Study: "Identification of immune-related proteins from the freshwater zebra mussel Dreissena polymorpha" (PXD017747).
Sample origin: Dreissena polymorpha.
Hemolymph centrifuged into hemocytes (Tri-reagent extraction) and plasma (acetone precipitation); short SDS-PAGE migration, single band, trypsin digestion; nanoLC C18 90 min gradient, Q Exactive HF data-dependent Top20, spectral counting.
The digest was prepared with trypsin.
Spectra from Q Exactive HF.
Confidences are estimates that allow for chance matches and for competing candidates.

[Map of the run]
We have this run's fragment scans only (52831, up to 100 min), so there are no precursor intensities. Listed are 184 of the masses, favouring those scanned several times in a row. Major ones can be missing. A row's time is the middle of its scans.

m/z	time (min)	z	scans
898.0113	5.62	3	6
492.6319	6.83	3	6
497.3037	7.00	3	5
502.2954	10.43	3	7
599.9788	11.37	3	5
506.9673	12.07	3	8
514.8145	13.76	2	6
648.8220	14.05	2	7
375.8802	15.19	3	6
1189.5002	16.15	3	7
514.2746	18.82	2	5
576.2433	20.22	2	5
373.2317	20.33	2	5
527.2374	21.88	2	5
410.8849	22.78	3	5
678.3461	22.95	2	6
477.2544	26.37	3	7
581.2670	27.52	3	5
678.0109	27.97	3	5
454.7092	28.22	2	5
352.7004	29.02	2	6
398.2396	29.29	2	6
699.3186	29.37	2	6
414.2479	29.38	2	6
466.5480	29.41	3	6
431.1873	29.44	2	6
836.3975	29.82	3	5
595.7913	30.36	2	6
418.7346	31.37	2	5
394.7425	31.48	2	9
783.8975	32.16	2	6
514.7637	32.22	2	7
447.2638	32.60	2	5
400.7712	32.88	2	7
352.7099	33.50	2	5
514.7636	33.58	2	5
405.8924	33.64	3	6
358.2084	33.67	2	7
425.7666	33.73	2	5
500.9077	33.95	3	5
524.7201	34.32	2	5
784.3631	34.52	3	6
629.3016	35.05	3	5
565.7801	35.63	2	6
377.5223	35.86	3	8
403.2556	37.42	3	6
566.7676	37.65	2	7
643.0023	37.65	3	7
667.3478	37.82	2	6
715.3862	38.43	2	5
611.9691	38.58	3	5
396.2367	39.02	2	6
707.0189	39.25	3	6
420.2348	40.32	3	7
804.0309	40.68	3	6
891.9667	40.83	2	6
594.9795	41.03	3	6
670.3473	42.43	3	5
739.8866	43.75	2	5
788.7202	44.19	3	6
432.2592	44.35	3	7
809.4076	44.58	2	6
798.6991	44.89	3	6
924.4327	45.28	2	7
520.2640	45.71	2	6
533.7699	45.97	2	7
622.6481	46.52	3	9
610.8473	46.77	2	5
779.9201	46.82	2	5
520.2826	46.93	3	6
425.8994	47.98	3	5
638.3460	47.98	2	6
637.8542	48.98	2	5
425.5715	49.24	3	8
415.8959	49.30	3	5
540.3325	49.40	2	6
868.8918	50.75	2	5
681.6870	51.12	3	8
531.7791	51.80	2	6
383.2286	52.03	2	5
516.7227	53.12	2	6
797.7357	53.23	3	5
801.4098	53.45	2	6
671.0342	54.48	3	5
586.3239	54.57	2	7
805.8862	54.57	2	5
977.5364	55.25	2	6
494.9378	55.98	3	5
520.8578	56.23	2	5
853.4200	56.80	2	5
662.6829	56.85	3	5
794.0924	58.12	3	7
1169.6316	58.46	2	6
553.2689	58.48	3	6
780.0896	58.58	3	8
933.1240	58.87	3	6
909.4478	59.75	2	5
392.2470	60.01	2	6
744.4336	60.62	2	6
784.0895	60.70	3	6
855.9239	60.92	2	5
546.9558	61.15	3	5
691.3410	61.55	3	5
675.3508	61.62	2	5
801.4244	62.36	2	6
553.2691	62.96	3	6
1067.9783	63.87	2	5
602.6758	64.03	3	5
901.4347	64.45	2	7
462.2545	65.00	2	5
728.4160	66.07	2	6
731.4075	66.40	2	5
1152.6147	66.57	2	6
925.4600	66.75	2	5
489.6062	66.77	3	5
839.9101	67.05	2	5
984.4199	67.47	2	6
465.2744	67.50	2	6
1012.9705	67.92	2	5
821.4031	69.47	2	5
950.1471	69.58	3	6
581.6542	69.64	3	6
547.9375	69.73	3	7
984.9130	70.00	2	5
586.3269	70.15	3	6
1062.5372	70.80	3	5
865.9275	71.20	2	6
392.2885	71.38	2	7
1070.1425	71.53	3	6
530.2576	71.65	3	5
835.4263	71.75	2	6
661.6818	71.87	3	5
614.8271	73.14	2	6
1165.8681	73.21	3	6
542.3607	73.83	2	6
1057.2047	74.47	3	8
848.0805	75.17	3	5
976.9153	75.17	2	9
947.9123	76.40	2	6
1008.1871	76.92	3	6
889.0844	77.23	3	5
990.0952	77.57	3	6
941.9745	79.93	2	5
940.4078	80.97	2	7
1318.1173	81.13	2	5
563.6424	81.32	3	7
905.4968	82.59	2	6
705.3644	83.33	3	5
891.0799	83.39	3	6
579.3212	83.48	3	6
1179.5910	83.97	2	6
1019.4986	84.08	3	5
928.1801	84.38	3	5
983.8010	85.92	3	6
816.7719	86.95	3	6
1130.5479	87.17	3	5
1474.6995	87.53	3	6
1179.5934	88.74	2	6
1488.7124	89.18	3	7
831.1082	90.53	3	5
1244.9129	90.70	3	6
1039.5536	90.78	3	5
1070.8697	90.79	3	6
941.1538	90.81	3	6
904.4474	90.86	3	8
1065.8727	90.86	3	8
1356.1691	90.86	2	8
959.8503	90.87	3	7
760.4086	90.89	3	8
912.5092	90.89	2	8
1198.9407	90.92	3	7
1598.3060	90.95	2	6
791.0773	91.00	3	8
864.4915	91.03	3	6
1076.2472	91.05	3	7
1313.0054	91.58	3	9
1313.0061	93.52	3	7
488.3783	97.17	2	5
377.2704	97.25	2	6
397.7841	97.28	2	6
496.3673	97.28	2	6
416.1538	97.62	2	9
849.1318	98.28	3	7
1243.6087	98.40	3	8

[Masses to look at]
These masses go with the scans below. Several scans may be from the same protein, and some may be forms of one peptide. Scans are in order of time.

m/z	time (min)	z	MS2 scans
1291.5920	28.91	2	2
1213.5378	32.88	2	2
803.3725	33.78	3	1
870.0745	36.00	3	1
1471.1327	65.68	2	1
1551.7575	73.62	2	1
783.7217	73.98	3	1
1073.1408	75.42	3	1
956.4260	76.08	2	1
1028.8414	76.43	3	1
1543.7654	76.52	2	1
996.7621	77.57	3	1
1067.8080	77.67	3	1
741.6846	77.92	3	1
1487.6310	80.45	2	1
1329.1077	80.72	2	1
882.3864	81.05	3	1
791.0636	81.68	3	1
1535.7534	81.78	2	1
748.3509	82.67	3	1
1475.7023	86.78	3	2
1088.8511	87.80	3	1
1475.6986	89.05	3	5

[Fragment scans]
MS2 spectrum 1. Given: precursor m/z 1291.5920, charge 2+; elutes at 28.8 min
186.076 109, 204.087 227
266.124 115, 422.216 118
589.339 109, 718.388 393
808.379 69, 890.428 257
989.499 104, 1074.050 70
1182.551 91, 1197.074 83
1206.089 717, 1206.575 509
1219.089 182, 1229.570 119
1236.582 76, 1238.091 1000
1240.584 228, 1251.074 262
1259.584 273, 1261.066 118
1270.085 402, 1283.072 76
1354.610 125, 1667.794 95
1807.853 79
Ion assignments: b2 at 266.124, b4 at 422.216, y5 at 589.339, y6 at 718.388, y8 at 890.428, y9 at 989.499
Rank 1: HQGVMVGM(ox)GLKDC(cam)YVGDEAQSKR selected as M+1
Posterior probability: 45%
Runners-up: HQGVM(ox)VGMGLKDC(cam)YVGDEAQSKR selected as M+1 (40%)
The peaks do not settle the modification site.

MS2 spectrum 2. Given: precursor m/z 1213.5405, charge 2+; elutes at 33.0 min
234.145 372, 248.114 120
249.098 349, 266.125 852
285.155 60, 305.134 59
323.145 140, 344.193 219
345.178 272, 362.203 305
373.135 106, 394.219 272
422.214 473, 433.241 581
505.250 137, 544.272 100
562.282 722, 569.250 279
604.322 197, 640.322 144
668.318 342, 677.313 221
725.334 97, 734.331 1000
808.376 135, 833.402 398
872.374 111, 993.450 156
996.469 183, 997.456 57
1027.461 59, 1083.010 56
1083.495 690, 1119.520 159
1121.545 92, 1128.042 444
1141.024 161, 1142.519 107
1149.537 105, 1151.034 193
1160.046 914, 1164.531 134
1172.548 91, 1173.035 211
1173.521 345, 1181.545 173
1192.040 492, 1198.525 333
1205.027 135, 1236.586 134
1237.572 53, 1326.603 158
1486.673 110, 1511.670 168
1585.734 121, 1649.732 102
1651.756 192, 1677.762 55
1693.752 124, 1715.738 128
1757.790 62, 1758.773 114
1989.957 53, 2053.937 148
Ion assignments: y2 at 234.145, b2-H2O at 248.114, b2-NH3 at 249.098, b2 at 266.125, internal-QGV at 285.155, b3-H2O at 305.134, b3 at 323.145, y3-H2O at 344.193, y3-NH3 at 345.178, y3 at 362.203, internal-GDEA at 373.135, a4 at 394.219, b4 at 422.214, y4 at 433.241, b5-CH4SO at 505.250, y5-H2O at 544.272, y5 at 562.282, b5 at 569.250, b6-CH4SO at 604.322, a6 at 640.322, b6 at 668.318, y6 at 677.313, b7 at 725.334, y7 at 734.331, y8 at 833.402, y18-H2O^2 at 993.450, y9 at 996.469, y16 at 1757.790
Rank 1: HQGVM(ox)VGMGLKDC(cam)YVGDEAQSK selected as M+1
Posterior probability: 90%

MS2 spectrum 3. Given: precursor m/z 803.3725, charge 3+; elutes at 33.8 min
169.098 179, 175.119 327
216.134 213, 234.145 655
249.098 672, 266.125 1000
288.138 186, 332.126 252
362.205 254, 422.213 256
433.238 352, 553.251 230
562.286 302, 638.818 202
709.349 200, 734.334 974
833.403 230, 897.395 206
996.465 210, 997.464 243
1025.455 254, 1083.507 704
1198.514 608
Ion assignments: y2-H2O at 216.134, y2 at 234.145, internal-MGV at 288.138, y3 at 362.205, y4 at 433.238, y5 at 562.286, y7 at 734.334, b8 at 897.395
Rank 1: YDIVM(ox)AGMGVKDTYIGDEAQSK selected as M+1
Posterior probability: 60%
Runners-up: YDIVMAGM(ox)GVKDTYIGDEAQSK selected as M+1 (25%)
The peaks do not settle the modification site.

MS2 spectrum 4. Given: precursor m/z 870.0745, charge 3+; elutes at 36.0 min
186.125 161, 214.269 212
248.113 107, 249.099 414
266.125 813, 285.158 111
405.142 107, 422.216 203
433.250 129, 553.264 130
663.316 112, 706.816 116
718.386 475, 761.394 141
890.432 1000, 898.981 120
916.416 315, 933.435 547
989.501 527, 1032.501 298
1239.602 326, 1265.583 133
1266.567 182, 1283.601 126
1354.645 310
Ion assignments: b2-H2O at 248.113, b2-NH3 at 249.099, b2 at 266.125, internal-QGV at 285.158, b4 at 422.216, y3 at 433.250, b5 at 553.264, y6 at 761.394, y8-NH3 at 916.416, y8 at 933.435, y9 at 1032.501
Rank 1: HQGVMVGMGLKDC(cam)YVGDEAQSK(carb)R
Posterior probability: 30%
Runners-up: HQGVMVGMGLK(carb)DC(cam)YVGDEAQSKR (5%)
The peaks do not settle the modification site.

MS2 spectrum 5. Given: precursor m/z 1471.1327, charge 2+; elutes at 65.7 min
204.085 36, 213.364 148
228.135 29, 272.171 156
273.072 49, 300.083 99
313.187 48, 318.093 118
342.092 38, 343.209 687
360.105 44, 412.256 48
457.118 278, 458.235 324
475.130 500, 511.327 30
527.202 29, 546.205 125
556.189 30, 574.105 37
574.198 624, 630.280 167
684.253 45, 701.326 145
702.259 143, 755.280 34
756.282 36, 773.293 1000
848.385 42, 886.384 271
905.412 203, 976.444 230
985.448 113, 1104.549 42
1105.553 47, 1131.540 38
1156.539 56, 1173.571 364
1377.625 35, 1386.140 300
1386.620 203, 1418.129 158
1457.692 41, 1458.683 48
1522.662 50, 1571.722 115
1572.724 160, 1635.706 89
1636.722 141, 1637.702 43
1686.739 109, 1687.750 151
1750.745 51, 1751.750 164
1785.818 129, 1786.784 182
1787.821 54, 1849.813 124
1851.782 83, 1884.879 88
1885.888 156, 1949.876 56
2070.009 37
Ion assignments: y2 at 272.171, b3-H2O at 300.083, b3 at 318.093, y3 at 343.209, y4 at 458.235, y6 at 630.280, y7 at 701.326, b7-H2O at 756.282, y8 at 848.385, y9 at 905.412, y10 at 976.444, y11 at 1104.549, y11 iso1 at 1105.553, b13 at 1386.620
Rank 1: DDSDFPPIVLDN(deam)GSGM(ox)C(cam)KAGFAGDDAPR
Posterior probability: 85%

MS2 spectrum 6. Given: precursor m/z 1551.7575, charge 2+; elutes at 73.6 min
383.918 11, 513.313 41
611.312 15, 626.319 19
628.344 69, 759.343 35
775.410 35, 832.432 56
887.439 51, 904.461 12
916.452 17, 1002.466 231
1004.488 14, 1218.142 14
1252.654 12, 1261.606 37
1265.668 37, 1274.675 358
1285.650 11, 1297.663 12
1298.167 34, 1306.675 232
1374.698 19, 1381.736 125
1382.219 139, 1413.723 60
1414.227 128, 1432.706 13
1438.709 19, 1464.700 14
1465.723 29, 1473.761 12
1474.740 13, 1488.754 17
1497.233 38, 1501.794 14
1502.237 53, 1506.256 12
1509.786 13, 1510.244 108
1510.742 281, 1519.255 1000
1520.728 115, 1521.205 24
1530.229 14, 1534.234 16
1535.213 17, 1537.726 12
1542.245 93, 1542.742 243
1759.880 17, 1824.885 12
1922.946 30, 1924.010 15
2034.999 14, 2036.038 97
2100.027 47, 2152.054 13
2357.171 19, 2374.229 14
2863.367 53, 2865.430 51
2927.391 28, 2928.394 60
Ion assignments: internal-DIRK at 513.313, y6-NH3 at 611.312, y6 at 628.344, b6 at 759.343, y7 at 775.410, b7 at 887.439, b8 at 1002.466, y24-CH4SO^2 at 1274.675, y24-H2O^2 at 1297.663, y24-NH3^2 at 1298.167, y24^2 at 1306.675, y14-CH4SO at 1374.698, y26^2 at 1413.723, y26^2 iso1 at 1414.227, y14 at 1438.709, y15-CH4SO at 1473.761, precursor-CH4SO^2 at 1519.255, y15-NH3 at 1520.728, precursor-H2O^2 at 1542.245, precursor-NH3^2 at 1542.742, b15-NH3 at 1759.880, y19-CH4SO at 1922.946, y20-CH4SO at 2036.038, y20 at 2100.027, b27 at 2927.391, b27 iso1 at 2928.394
Rank 1: C(cam)DVDIRKDLYANTVLSGGTTM(ox)FPGIADR selected as M+1
Posterior probability: 90%

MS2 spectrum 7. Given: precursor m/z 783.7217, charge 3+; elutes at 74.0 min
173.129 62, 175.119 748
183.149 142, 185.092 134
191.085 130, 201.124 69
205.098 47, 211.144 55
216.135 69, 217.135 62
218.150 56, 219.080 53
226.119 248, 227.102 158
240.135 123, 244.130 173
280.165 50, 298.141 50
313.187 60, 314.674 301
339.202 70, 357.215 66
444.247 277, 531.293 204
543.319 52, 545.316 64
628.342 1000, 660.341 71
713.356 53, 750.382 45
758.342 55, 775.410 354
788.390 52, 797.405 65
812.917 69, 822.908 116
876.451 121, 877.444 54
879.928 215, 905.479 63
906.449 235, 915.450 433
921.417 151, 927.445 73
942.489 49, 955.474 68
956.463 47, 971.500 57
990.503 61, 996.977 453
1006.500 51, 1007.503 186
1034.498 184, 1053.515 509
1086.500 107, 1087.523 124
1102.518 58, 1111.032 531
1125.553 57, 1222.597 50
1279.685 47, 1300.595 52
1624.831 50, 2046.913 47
Ion assignments: -
Rank 1: unknown

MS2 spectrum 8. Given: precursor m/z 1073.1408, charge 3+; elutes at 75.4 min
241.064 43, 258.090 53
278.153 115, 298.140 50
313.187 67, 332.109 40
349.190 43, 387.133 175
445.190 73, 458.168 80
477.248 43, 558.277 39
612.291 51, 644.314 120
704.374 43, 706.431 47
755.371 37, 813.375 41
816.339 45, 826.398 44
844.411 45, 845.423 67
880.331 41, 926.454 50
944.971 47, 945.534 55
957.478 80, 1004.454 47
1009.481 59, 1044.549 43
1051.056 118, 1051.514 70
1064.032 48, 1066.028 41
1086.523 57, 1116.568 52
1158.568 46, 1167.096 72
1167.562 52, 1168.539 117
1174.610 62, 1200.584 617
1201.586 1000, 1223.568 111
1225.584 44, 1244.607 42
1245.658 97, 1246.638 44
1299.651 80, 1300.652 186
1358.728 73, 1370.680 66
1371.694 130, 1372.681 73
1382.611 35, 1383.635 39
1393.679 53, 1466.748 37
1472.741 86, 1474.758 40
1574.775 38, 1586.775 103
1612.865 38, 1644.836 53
Ion assignments: b2 at 258.090, y2 at 278.153, b3 at 387.133, b4 at 458.168, b7-CH4SO at 816.339, b7 at 880.331, y21^2 at 1168.539, y22-H2O^2 at 1223.568, y14 at 1574.775
Rank 1: C(cam)PEAM(ox)FQPSFLGMESAGIHETTYHSIMK selected as M+2
Posterior probability: 55%

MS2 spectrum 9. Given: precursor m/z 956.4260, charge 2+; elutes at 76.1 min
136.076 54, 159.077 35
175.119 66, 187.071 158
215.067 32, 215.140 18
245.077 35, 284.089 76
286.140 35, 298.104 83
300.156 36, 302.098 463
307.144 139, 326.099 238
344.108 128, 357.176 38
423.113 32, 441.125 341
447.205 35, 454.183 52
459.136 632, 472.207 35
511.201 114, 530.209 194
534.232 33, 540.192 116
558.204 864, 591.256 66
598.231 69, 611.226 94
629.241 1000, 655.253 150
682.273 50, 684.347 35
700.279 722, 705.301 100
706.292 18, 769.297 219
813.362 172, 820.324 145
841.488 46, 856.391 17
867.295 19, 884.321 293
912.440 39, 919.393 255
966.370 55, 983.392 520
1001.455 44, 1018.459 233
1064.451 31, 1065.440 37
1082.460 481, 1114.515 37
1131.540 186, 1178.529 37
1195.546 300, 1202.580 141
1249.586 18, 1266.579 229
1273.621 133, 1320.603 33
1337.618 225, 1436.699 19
Ion assignments: a2 at 159.077, b2 at 187.071, b3-H2O at 284.089, internal-DVA at 286.140, b3 at 302.098, y2 at 307.144, internal-DVAA at 357.176, y4-CH4SO at 447.205, y3 at 454.183, y4 at 511.201, y5-CH4SO at 534.232, y6-CH4SO at 591.256, y5 at 598.231, y6 at 655.253, y7-CH4SO at 705.301, y7 at 769.297, y8-CH4SO at 820.324, y8-NH3 at 867.295, y8 at 884.321, y9-CH4SO at 919.393, y9-NH3 at 966.370, y9 at 983.392, y10-CH4SO at 1018.459, y10-H2O at 1064.451, y10-NH3 at 1065.440, y10 at 1082.460, y11-CH4SO at 1131.540, y11 at 1195.546, y12-CH4SO at 1202.580, y12 at 1266.579, y13-CH4SO at 1273.621, y13-NH3 at 1320.603, y13 at 1337.618, y14 at 1436.699
Rank 1: ADDGDVAALVVDNGSGM(ox)C(cam)K selected as M+2
Posterior probability: 99%

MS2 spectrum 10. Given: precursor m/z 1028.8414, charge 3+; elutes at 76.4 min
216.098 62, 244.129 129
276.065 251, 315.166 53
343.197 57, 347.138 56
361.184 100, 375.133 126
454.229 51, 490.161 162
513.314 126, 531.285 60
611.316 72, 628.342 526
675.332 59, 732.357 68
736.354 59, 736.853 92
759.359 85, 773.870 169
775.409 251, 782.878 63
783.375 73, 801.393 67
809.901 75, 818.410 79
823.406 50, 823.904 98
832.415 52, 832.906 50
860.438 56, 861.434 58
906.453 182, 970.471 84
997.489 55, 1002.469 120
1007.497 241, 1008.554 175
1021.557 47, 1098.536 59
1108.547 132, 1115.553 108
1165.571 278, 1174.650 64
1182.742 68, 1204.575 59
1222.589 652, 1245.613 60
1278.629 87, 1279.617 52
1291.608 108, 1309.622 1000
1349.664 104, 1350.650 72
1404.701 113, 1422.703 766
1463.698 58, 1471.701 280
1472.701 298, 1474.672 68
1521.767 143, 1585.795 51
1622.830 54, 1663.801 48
Ion assignments: b2 at 276.065, internal-ISGG at 315.166, a3 at 347.138, y3 at 361.184, b3 at 375.133, internal-PGIAD at 454.229, b4 at 490.161, internal-DIRK at 513.314, y5 at 531.285, y6-NH3 at 611.316, y6 at 628.342, b11^2 at 675.332, b12^2 at 732.357, b6 at 759.359, y7 at 775.409, y8 at 906.453, b8 at 1002.469, y9 at 1007.497, b9-NH3 at 1098.536, b9 at 1115.553, b10 at 1278.629, b11 at 1349.664, b12 at 1463.698
Rank 1: C(cam)DVDIRKDLYANIVISGGSTMFPGIADR selected as M+1
Posterior probability: 85%
Runners-up: C(cam)DVDIRKDLYAN(deam)IVISGGSTMFPGIADR (5%)
Either deamidation, or the instrument picked a heavier isotope.

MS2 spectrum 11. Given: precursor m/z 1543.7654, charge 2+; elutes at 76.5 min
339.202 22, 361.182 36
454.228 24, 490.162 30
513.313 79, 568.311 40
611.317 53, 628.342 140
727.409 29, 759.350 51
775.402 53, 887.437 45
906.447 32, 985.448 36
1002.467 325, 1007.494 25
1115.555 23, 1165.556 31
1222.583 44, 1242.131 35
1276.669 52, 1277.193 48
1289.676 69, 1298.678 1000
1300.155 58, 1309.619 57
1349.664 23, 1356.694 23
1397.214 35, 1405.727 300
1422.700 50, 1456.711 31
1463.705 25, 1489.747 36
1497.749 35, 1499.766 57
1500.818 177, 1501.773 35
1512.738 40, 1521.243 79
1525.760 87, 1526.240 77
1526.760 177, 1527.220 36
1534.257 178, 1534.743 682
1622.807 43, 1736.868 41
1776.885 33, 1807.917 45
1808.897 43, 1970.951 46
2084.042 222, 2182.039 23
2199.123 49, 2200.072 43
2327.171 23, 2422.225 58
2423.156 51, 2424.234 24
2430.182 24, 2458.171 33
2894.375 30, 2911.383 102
Ion assignments: internal-PGIA at 339.202, y3 at 361.182, internal-PGIAD at 454.228, b4 at 490.162, internal-DIRK at 513.313, y6-NH3 at 611.317, y6 at 628.342, b6 at 759.350, y7 at 775.402, b7 at 887.437, y8 at 906.447, b8-NH3 at 985.448, b8 at 1002.467, y9 at 1007.494, b9 at 1115.555, y11 at 1165.556, y12 at 1222.583, y23^2 at 1242.131, y24-H2O^2 at 1289.676, y24^2 at 1298.678, y13 at 1309.619, b11 at 1349.664, y26-NH3^2 at 1397.214, y26^2 at 1405.727, y14 at 1422.700, b12 at 1463.705, precursor-H2O^2 at 1534.257, precursor-NH3^2 at 1534.743, y16 at 1622.807, y17 at 1736.868, b15 at 1776.885, y18 at 1807.917, y19 at 1970.951, y20 at 2084.042, y21-NH3 at 2182.039, y22 at 2327.171, a22 at 2430.182, b22 at 2458.171, b27-NH3 at 2894.375, b27 at 2911.383
Rank 1: C(cam)DVDIRKDLYANTVLSGGTTMFPGIADR selected as M+1
Posterior probability: 99%

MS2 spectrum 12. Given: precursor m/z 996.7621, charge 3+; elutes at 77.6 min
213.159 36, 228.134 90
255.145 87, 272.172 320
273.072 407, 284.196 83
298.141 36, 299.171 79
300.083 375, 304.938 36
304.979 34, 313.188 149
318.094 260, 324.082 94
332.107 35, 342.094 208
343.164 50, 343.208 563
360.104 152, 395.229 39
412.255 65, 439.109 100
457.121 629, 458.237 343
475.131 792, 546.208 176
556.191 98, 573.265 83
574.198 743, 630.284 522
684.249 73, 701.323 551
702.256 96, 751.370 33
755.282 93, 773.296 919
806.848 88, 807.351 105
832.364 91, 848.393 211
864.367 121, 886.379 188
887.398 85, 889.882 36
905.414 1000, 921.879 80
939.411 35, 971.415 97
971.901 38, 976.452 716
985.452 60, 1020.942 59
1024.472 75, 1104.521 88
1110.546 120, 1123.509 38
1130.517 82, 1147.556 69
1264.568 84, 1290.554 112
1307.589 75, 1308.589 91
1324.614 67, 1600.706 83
Ion assignments: internal-LV at 213.159, y2-NH3 at 255.145, y2 at 272.172, internal-ALV at 284.196, internal-DDS-H2O at 300.083, internal-DDS at 318.094, y3 at 343.208, y4 at 458.237, y5 at 573.265, y6 at 630.284, y7 at 701.323, y16^2 at 806.848, y16^2 iso1 at 807.351, y17-CH4SO^2 at 832.364, y8 at 848.393, y17^2 at 864.367, y9-H2O at 887.398, y18-CH4SO^2 at 889.882, y9 at 905.414, y18^2 at 921.879, y19-CH4SO^2 at 939.411, y19^2 at 971.415, y10 at 976.452, y20^2 at 1020.942, y12 at 1264.568
Rank 1: C(cam)DDSDVAALVVDN(deam)GSGM(ox)C(cam)KAGFAGDDAPR selected as M+1
Posterior probability: 90%

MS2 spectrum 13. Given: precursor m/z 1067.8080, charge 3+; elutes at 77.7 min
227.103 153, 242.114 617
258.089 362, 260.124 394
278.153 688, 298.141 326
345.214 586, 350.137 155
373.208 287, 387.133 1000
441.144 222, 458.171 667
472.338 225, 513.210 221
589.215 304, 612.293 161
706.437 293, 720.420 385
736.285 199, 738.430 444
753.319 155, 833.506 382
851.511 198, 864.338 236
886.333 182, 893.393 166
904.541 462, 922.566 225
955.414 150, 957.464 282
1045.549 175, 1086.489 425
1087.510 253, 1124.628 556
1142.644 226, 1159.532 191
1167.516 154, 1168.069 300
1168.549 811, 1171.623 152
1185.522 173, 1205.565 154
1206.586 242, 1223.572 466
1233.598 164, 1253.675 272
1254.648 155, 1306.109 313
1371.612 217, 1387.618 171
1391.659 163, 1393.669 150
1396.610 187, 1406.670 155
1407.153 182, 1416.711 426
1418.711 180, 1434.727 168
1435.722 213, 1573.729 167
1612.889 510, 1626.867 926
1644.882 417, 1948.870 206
Ion assignments: b2 at 258.089, y2 at 278.153, internal-PEA at 298.141, b3 at 387.133, b4 at 458.171, b5 at 589.215, b6 at 736.285, b7 at 864.338, y21-H2O^2 at 1159.532, y21^2 at 1168.549, y22-H2O^2 at 1223.572, y23^2 at 1306.109, y24^2 at 1371.612, b25-NH3^2 at 1396.610, y25^2 at 1407.153, y12 at 1416.711
Rank 1: C(cam)PEAMFQPSFLGMESAGIHETTYHSIMK selected as M+2
Posterior probability: 90%

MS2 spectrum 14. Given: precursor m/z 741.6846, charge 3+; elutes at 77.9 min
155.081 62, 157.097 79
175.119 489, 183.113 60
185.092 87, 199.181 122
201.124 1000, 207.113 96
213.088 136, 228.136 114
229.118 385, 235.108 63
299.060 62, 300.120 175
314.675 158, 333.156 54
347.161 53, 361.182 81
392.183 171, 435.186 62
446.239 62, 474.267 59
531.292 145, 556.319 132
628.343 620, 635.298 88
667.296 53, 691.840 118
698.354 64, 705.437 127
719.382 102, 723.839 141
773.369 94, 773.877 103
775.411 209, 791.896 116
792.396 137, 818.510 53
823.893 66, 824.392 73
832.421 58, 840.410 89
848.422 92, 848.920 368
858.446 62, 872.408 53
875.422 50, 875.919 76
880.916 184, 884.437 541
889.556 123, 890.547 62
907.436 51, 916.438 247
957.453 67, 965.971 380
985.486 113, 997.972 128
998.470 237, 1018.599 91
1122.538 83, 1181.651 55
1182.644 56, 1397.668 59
Ion assignments: -
Rank 1: unassigned

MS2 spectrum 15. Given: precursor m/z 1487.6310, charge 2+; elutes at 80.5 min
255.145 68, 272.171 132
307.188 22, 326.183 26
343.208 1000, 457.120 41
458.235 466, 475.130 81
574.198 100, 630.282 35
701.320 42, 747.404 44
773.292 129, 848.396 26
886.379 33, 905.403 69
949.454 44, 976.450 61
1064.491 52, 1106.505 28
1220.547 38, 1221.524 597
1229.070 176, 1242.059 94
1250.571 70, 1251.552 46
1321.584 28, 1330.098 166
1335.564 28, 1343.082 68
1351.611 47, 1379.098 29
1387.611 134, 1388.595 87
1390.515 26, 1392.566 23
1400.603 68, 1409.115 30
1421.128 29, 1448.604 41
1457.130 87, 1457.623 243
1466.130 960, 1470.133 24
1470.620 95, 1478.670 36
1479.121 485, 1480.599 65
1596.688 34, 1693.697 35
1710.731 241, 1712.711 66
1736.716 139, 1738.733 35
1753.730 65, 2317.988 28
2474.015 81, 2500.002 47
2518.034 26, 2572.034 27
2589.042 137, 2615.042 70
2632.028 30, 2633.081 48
Ion assignments: y2-NH3 at 255.145, y2 at 272.171, y3-NH3 at 326.183, y3 at 343.208, y4 at 458.235, y6 at 630.282, y7 at 701.320, y8 at 848.396, y9 at 905.403, y10 at 976.450, y13-NH3 at 1321.584, precursor-NH3^2 at 1479.121, b25-NH3 at 2500.002, b26-NH3 at 2615.042, b26 at 2632.028
Rank 1: M(ox)CDDELAALVVDNGSSMCKAGFAGDDAPR
Posterior probability: 80%
Runners-up: MCDDELAALVVDNGSSM(ox)CKAGFAGDDAPR (5%)
The peaks do not settle the modification site.

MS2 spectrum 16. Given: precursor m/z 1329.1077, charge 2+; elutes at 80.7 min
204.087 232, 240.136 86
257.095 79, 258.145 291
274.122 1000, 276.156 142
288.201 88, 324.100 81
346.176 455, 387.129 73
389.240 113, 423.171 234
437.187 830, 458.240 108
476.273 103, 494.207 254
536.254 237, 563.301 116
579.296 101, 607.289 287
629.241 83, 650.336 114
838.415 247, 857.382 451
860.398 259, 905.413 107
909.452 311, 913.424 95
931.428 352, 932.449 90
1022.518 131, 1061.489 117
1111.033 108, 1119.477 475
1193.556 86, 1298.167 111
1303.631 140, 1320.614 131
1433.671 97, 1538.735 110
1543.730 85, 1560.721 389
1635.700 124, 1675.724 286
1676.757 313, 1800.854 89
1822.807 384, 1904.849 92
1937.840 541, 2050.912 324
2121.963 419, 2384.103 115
Ion assignments: y2-H2O at 258.145, b2 at 274.122, y2 at 276.156, internal-C(cam)Y at 324.100, y3 at 389.240, internal-C(cam)YV at 423.171, b3 at 437.187, y4 at 476.273, internal-C(cam)YVA at 494.207, b4 at 536.254, y5 at 563.301, a5 at 579.296, b5 at 607.289, y6 at 650.336, y8 at 838.415, y9 at 909.452, y10 at 1022.518, y19^2 at 1061.489, y20^2 at 1111.033, b9 at 1119.477, precursor-NH3^2 at 1320.614, y14 at 1538.735, b13 at 1635.700, y15 at 1675.724, y16 at 1822.807, y17 at 1937.840, y18 at 2050.912, y19 at 2121.963, y21 at 2384.103
Rank 1: LC(cam)YVALDFDQEMQIASTSSSLEK with a sodium ion in place of a proton (+21.982 Da) (unlocalised)
Posterior probability: 90%

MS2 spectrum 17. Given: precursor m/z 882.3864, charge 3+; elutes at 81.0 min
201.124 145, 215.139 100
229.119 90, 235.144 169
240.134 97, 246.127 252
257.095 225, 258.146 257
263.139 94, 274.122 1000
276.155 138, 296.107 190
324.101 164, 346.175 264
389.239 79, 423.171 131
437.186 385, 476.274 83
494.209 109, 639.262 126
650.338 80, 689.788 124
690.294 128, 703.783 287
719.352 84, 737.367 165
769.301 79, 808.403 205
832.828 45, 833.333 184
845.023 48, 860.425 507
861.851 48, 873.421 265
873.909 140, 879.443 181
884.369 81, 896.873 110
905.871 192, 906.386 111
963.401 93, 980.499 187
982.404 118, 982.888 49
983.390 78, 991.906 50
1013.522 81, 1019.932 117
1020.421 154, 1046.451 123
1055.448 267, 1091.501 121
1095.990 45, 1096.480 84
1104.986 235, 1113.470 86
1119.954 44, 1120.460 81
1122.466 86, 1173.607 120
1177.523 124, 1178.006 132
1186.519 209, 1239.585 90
Ion assignments: -
Rank 1: not identified

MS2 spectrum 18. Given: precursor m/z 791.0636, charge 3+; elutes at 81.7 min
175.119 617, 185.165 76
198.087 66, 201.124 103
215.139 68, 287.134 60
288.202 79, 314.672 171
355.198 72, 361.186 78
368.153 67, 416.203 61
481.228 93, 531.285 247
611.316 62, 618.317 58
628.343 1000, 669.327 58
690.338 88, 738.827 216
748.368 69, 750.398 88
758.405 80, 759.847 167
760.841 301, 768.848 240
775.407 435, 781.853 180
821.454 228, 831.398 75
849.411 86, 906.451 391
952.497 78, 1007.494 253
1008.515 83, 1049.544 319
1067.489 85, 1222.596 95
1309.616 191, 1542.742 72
Ion assignments: y1 at 175.119, y6^2 at 314.672, y3 at 361.186, y5 at 531.285, y6-NH3 at 611.316, y6 at 628.343, y7 at 775.407, y8 at 906.451, y9 at 1007.494
Rank 1: KDLWSNVVMSGGSTMFPGIADR selected as M+3
Posterior probability: 85%

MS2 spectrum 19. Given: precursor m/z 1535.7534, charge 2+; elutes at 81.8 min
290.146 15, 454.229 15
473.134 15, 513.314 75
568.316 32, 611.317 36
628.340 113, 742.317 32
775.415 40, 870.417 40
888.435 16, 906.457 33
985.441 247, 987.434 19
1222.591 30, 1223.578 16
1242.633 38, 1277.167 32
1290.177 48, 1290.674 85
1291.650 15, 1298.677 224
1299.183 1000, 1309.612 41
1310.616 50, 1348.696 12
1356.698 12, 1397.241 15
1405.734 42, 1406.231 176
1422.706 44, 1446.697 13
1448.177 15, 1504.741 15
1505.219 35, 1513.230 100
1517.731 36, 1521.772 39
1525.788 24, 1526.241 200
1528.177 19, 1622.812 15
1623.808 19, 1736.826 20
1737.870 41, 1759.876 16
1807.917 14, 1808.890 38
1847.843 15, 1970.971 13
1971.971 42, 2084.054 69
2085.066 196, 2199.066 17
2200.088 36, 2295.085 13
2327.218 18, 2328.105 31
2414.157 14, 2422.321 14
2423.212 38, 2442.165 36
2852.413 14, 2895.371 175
Ion assignments: y2 at 290.146, y6-NH3 at 611.317, y6 at 628.340, y7 at 775.415, y8-H2O at 888.435, y8 at 906.457, b10 at 1242.633, b13-NH3 at 1525.788
Rank 1: SDIDIRKDLWSNVVMSGGSTMFPGIADR selected as M+3
Posterior probability: 55%

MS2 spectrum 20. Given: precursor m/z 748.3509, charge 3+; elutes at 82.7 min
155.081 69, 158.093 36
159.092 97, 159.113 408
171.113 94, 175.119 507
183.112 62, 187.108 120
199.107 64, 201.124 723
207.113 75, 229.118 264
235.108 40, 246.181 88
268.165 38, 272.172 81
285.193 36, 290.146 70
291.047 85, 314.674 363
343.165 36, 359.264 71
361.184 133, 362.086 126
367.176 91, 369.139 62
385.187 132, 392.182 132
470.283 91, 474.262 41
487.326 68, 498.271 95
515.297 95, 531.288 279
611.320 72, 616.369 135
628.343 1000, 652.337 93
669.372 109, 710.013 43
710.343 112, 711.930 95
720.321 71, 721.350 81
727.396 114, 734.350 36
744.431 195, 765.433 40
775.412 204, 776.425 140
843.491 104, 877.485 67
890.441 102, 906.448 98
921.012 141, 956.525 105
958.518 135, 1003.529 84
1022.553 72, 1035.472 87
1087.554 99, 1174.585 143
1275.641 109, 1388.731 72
Ion assignments: internal-PG at 155.081, y1-NH3 at 158.093, Imm-W at 159.092, internal-GI at 171.113, y1 at 175.119, a2 at 201.124, b2 at 229.118, internal-PGI at 268.165, y2 at 290.146, y6^2 at 314.674, y3 at 361.184, y4 at 474.262, y5 at 531.288, y6-NH3 at 611.320, y6 at 628.343, y7 at 775.412, y8 at 906.448
Rank 1: DLWSN(deam)VVMSGGSTMFPGIADR selected as M+2
Posterior probability: 85%

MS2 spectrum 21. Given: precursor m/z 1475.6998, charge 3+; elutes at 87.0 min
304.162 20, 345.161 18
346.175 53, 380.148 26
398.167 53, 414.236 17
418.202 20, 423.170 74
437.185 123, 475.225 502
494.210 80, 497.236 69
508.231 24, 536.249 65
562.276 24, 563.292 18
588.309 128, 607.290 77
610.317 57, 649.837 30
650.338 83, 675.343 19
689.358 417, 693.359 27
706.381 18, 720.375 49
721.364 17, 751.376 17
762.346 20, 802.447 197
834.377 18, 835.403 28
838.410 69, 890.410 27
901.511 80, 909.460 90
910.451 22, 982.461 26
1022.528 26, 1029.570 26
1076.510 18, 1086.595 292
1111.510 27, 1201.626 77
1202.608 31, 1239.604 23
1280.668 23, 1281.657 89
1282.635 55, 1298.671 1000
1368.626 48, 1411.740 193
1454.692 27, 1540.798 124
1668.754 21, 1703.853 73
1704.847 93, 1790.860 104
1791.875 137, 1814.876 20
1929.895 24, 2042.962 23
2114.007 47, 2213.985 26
Ion assignments: y2 at 304.162, internal-SYE at 380.148, internal-PDGQ at 398.167, y3 at 418.202, b3 at 437.185, y4 at 475.225, internal-PDGQV at 497.236, y5 at 588.309, internal-PDGQVI at 610.317, y12^2 at 649.837, y6 at 689.358, y7 at 802.447, y8 at 901.511, y9 at 1029.570, y10 at 1086.595, y11 at 1201.626, y12-H2O at 1280.668, y12-NH3 at 1281.657, y12 at 1298.671
Rank 1: LC(cam)YAALDFEQEM(ox)EVAAKSSTVEKSYEMPDGQVITIGNER
Posterior probability: 70%
Runners-up: LC(cam)YAALDFEQEMEVAAKSSTVEKSYEM(ox)PDGQVITIGNER (20%)
The peaks do not settle the modification site.

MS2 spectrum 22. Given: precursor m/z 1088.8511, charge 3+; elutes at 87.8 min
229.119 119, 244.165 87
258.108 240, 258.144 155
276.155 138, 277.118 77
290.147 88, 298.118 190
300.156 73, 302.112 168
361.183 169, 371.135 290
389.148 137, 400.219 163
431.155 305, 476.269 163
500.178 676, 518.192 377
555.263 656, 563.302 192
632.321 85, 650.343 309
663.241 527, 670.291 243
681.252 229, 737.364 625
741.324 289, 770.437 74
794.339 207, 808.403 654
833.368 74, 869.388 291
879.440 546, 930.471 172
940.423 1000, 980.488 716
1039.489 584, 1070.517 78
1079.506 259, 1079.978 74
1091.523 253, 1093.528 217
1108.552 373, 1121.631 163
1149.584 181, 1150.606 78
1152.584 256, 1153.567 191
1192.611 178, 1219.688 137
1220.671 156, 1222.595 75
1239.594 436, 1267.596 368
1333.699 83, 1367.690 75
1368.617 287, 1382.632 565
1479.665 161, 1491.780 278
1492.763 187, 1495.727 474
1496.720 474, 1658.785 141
Ion assignments: -
Rank 1: unassigned

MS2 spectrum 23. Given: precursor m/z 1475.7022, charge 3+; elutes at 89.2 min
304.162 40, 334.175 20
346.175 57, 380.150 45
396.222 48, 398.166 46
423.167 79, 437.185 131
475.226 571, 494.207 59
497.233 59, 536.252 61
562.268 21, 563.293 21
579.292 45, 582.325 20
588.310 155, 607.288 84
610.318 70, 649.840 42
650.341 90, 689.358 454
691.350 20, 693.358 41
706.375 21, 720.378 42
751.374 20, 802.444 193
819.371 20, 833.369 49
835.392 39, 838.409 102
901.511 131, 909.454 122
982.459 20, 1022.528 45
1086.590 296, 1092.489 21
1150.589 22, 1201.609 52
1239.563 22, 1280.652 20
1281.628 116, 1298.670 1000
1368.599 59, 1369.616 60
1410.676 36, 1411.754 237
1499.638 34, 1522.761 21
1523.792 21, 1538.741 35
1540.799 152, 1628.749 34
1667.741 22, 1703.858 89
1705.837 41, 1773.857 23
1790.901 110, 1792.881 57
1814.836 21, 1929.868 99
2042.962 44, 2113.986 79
Ion assignments: y2 at 304.162, internal-YVA at 334.175, internal-PDGQ at 398.166, internal-C(cam)YV at 423.167, b3 at 437.185, y4 at 475.226, internal-C(cam)YVA at 494.207, internal-PDGQV at 497.233, b4 at 536.252, a5 at 579.292, y5 at 588.310, b5 at 607.288, internal-PDGQVI at 610.318, y12^2 at 649.840, y12^2 iso1 at 650.341, y6 at 689.358, y13^2 at 706.375, b6 at 720.378, y7 at 802.444, y8 at 901.511, y10 at 1086.590, y11 at 1201.609, y12-H2O at 1280.652, y12 at 1298.670, y13 at 1411.754, y14 at 1540.799, y15 at 1703.858, y16-NH3 at 1773.857, y16 at 1790.901
Rank 1: LC(cam)YVALDFDQEM(ox)QIASTSSSLEKSYELPDGQVITIGNER selected as M+2
Posterior probability: 90%

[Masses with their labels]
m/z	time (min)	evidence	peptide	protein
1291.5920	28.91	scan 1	HQGVMVGM(ox)GLKDC(cam)YVGDEAQSKR selected as M+1 (site uncertain)	a variant or close relative of Actin (A0A9D4QYS5)
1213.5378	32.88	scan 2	HQGVM(ox)VGMGLKDC(cam)YVGDEAQSK selected as M+1	a variant or close relative of Actin (A0A9D4QYS5)
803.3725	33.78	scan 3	YDIVM(ox)AGMGVKDTYIGDEAQSK selected as M+1 (site uncertain)	a variant or close relative of Actin (A0A9D4QYS5)
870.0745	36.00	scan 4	HQGVMVGMGLKDC(cam)YVGDEAQSK(carb)R (only a guess)	a variant or close relative of Actin (A0A9D4QYS5), if the peptide is right
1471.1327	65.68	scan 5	DDSDFPPIVLDN(deam)GSGM(ox)C(cam)KAGFAGDDAPR	a variant or close relative of Actin (A0A9D4QYS5)
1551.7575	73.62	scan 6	C(cam)DVDIRKDLYANTVLSGGTTM(ox)FPGIADR selected as M+1	a variant or close relative of Actin (A0A9D4QYS5)
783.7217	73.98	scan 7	unknown	-
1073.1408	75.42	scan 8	C(cam)PEAM(ox)FQPSFLGMESAGIHETTYHSIMK selected as M+2 (uncertain)	a variant or close relative of Actin (A0A9D4QYS5), if the peptide is right
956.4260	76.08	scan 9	ADDGDVAALVVDNGSGM(ox)C(cam)K selected as M+2	a variant or close relative of Actin (A0A9D4QYS5)
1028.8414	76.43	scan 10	C(cam)DVDIRKDLYANIVISGGSTMFPGIADR selected as M+1	a variant or close relative of Actin (A0A9D4QYS5)
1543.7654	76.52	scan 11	C(cam)DVDIRKDLYANTVLSGGTTMFPGIADR selected as M+1	a variant or close relative of Actin (A0A9D4QYS5)
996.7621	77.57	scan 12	C(cam)DDSDVAALVVDN(deam)GSGM(ox)C(cam)KAGFAGDDAPR selected as M+1	a variant or close relative of Actin (A0A9D4QYS5)
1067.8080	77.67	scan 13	C(cam)PEAMFQPSFLGMESAGIHETTYHSIMK selected as M+2	a variant or close relative of Actin (A0A9D4QYS5)
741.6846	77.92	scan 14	unknown	-
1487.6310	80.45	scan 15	M(ox)CDDELAALVVDNGSSMCKAGFAGDDAPR (site uncertain)	a variant or close relative of Actin (A0A9D4QYS5)
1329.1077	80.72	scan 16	LC(cam)YVALDFDQEMQIASTSSSLEK with a sodium ion in place of a proton (+21.982 Da) (unlocalised)	a variant or close relative of Actin (A0A9D4QYS5)
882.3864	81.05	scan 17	unknown	-
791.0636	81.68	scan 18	KDLWSNVVMSGGSTMFPGIADR selected as M+3	a variant or close relative of Actin (A0A9D4QYS5)
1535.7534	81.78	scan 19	SDIDIRKDLWSNVVMSGGSTMFPGIADR selected as M+3 (uncertain)	a variant or close relative of Actin (A0A9D4QYS5), if the peptide is right
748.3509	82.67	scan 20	DLWSN(deam)VVMSGGSTMFPGIADR selected as M+2	a variant or close relative of Actin (A0A9D4QYS5)
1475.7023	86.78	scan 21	LC(cam)YAALDFEQEM(ox)EVAAKSSTVEKSYEMPDGQVITIGNER (site uncertain)	a variant or close relative of Actin (A0A9D4QYS5)
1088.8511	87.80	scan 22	unknown	-
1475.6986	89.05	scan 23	LC(cam)YVALDFDQEM(ox)QIASTSSSLEKSYELPDGQVITIGNER selected as M+2	a variant or close relative of Actin (A0A9D4QYS5)

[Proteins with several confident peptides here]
- Scans 1, 2, 3, 5, 6, 9, 10, 11, 12, 13, 15, 16, 18, 20, 21 and 23: 15 peptides of Actin (DPMN_090958, A0A9D4QYS5) or of its close relatives. Scans 4, 8 and 19 may belong here too.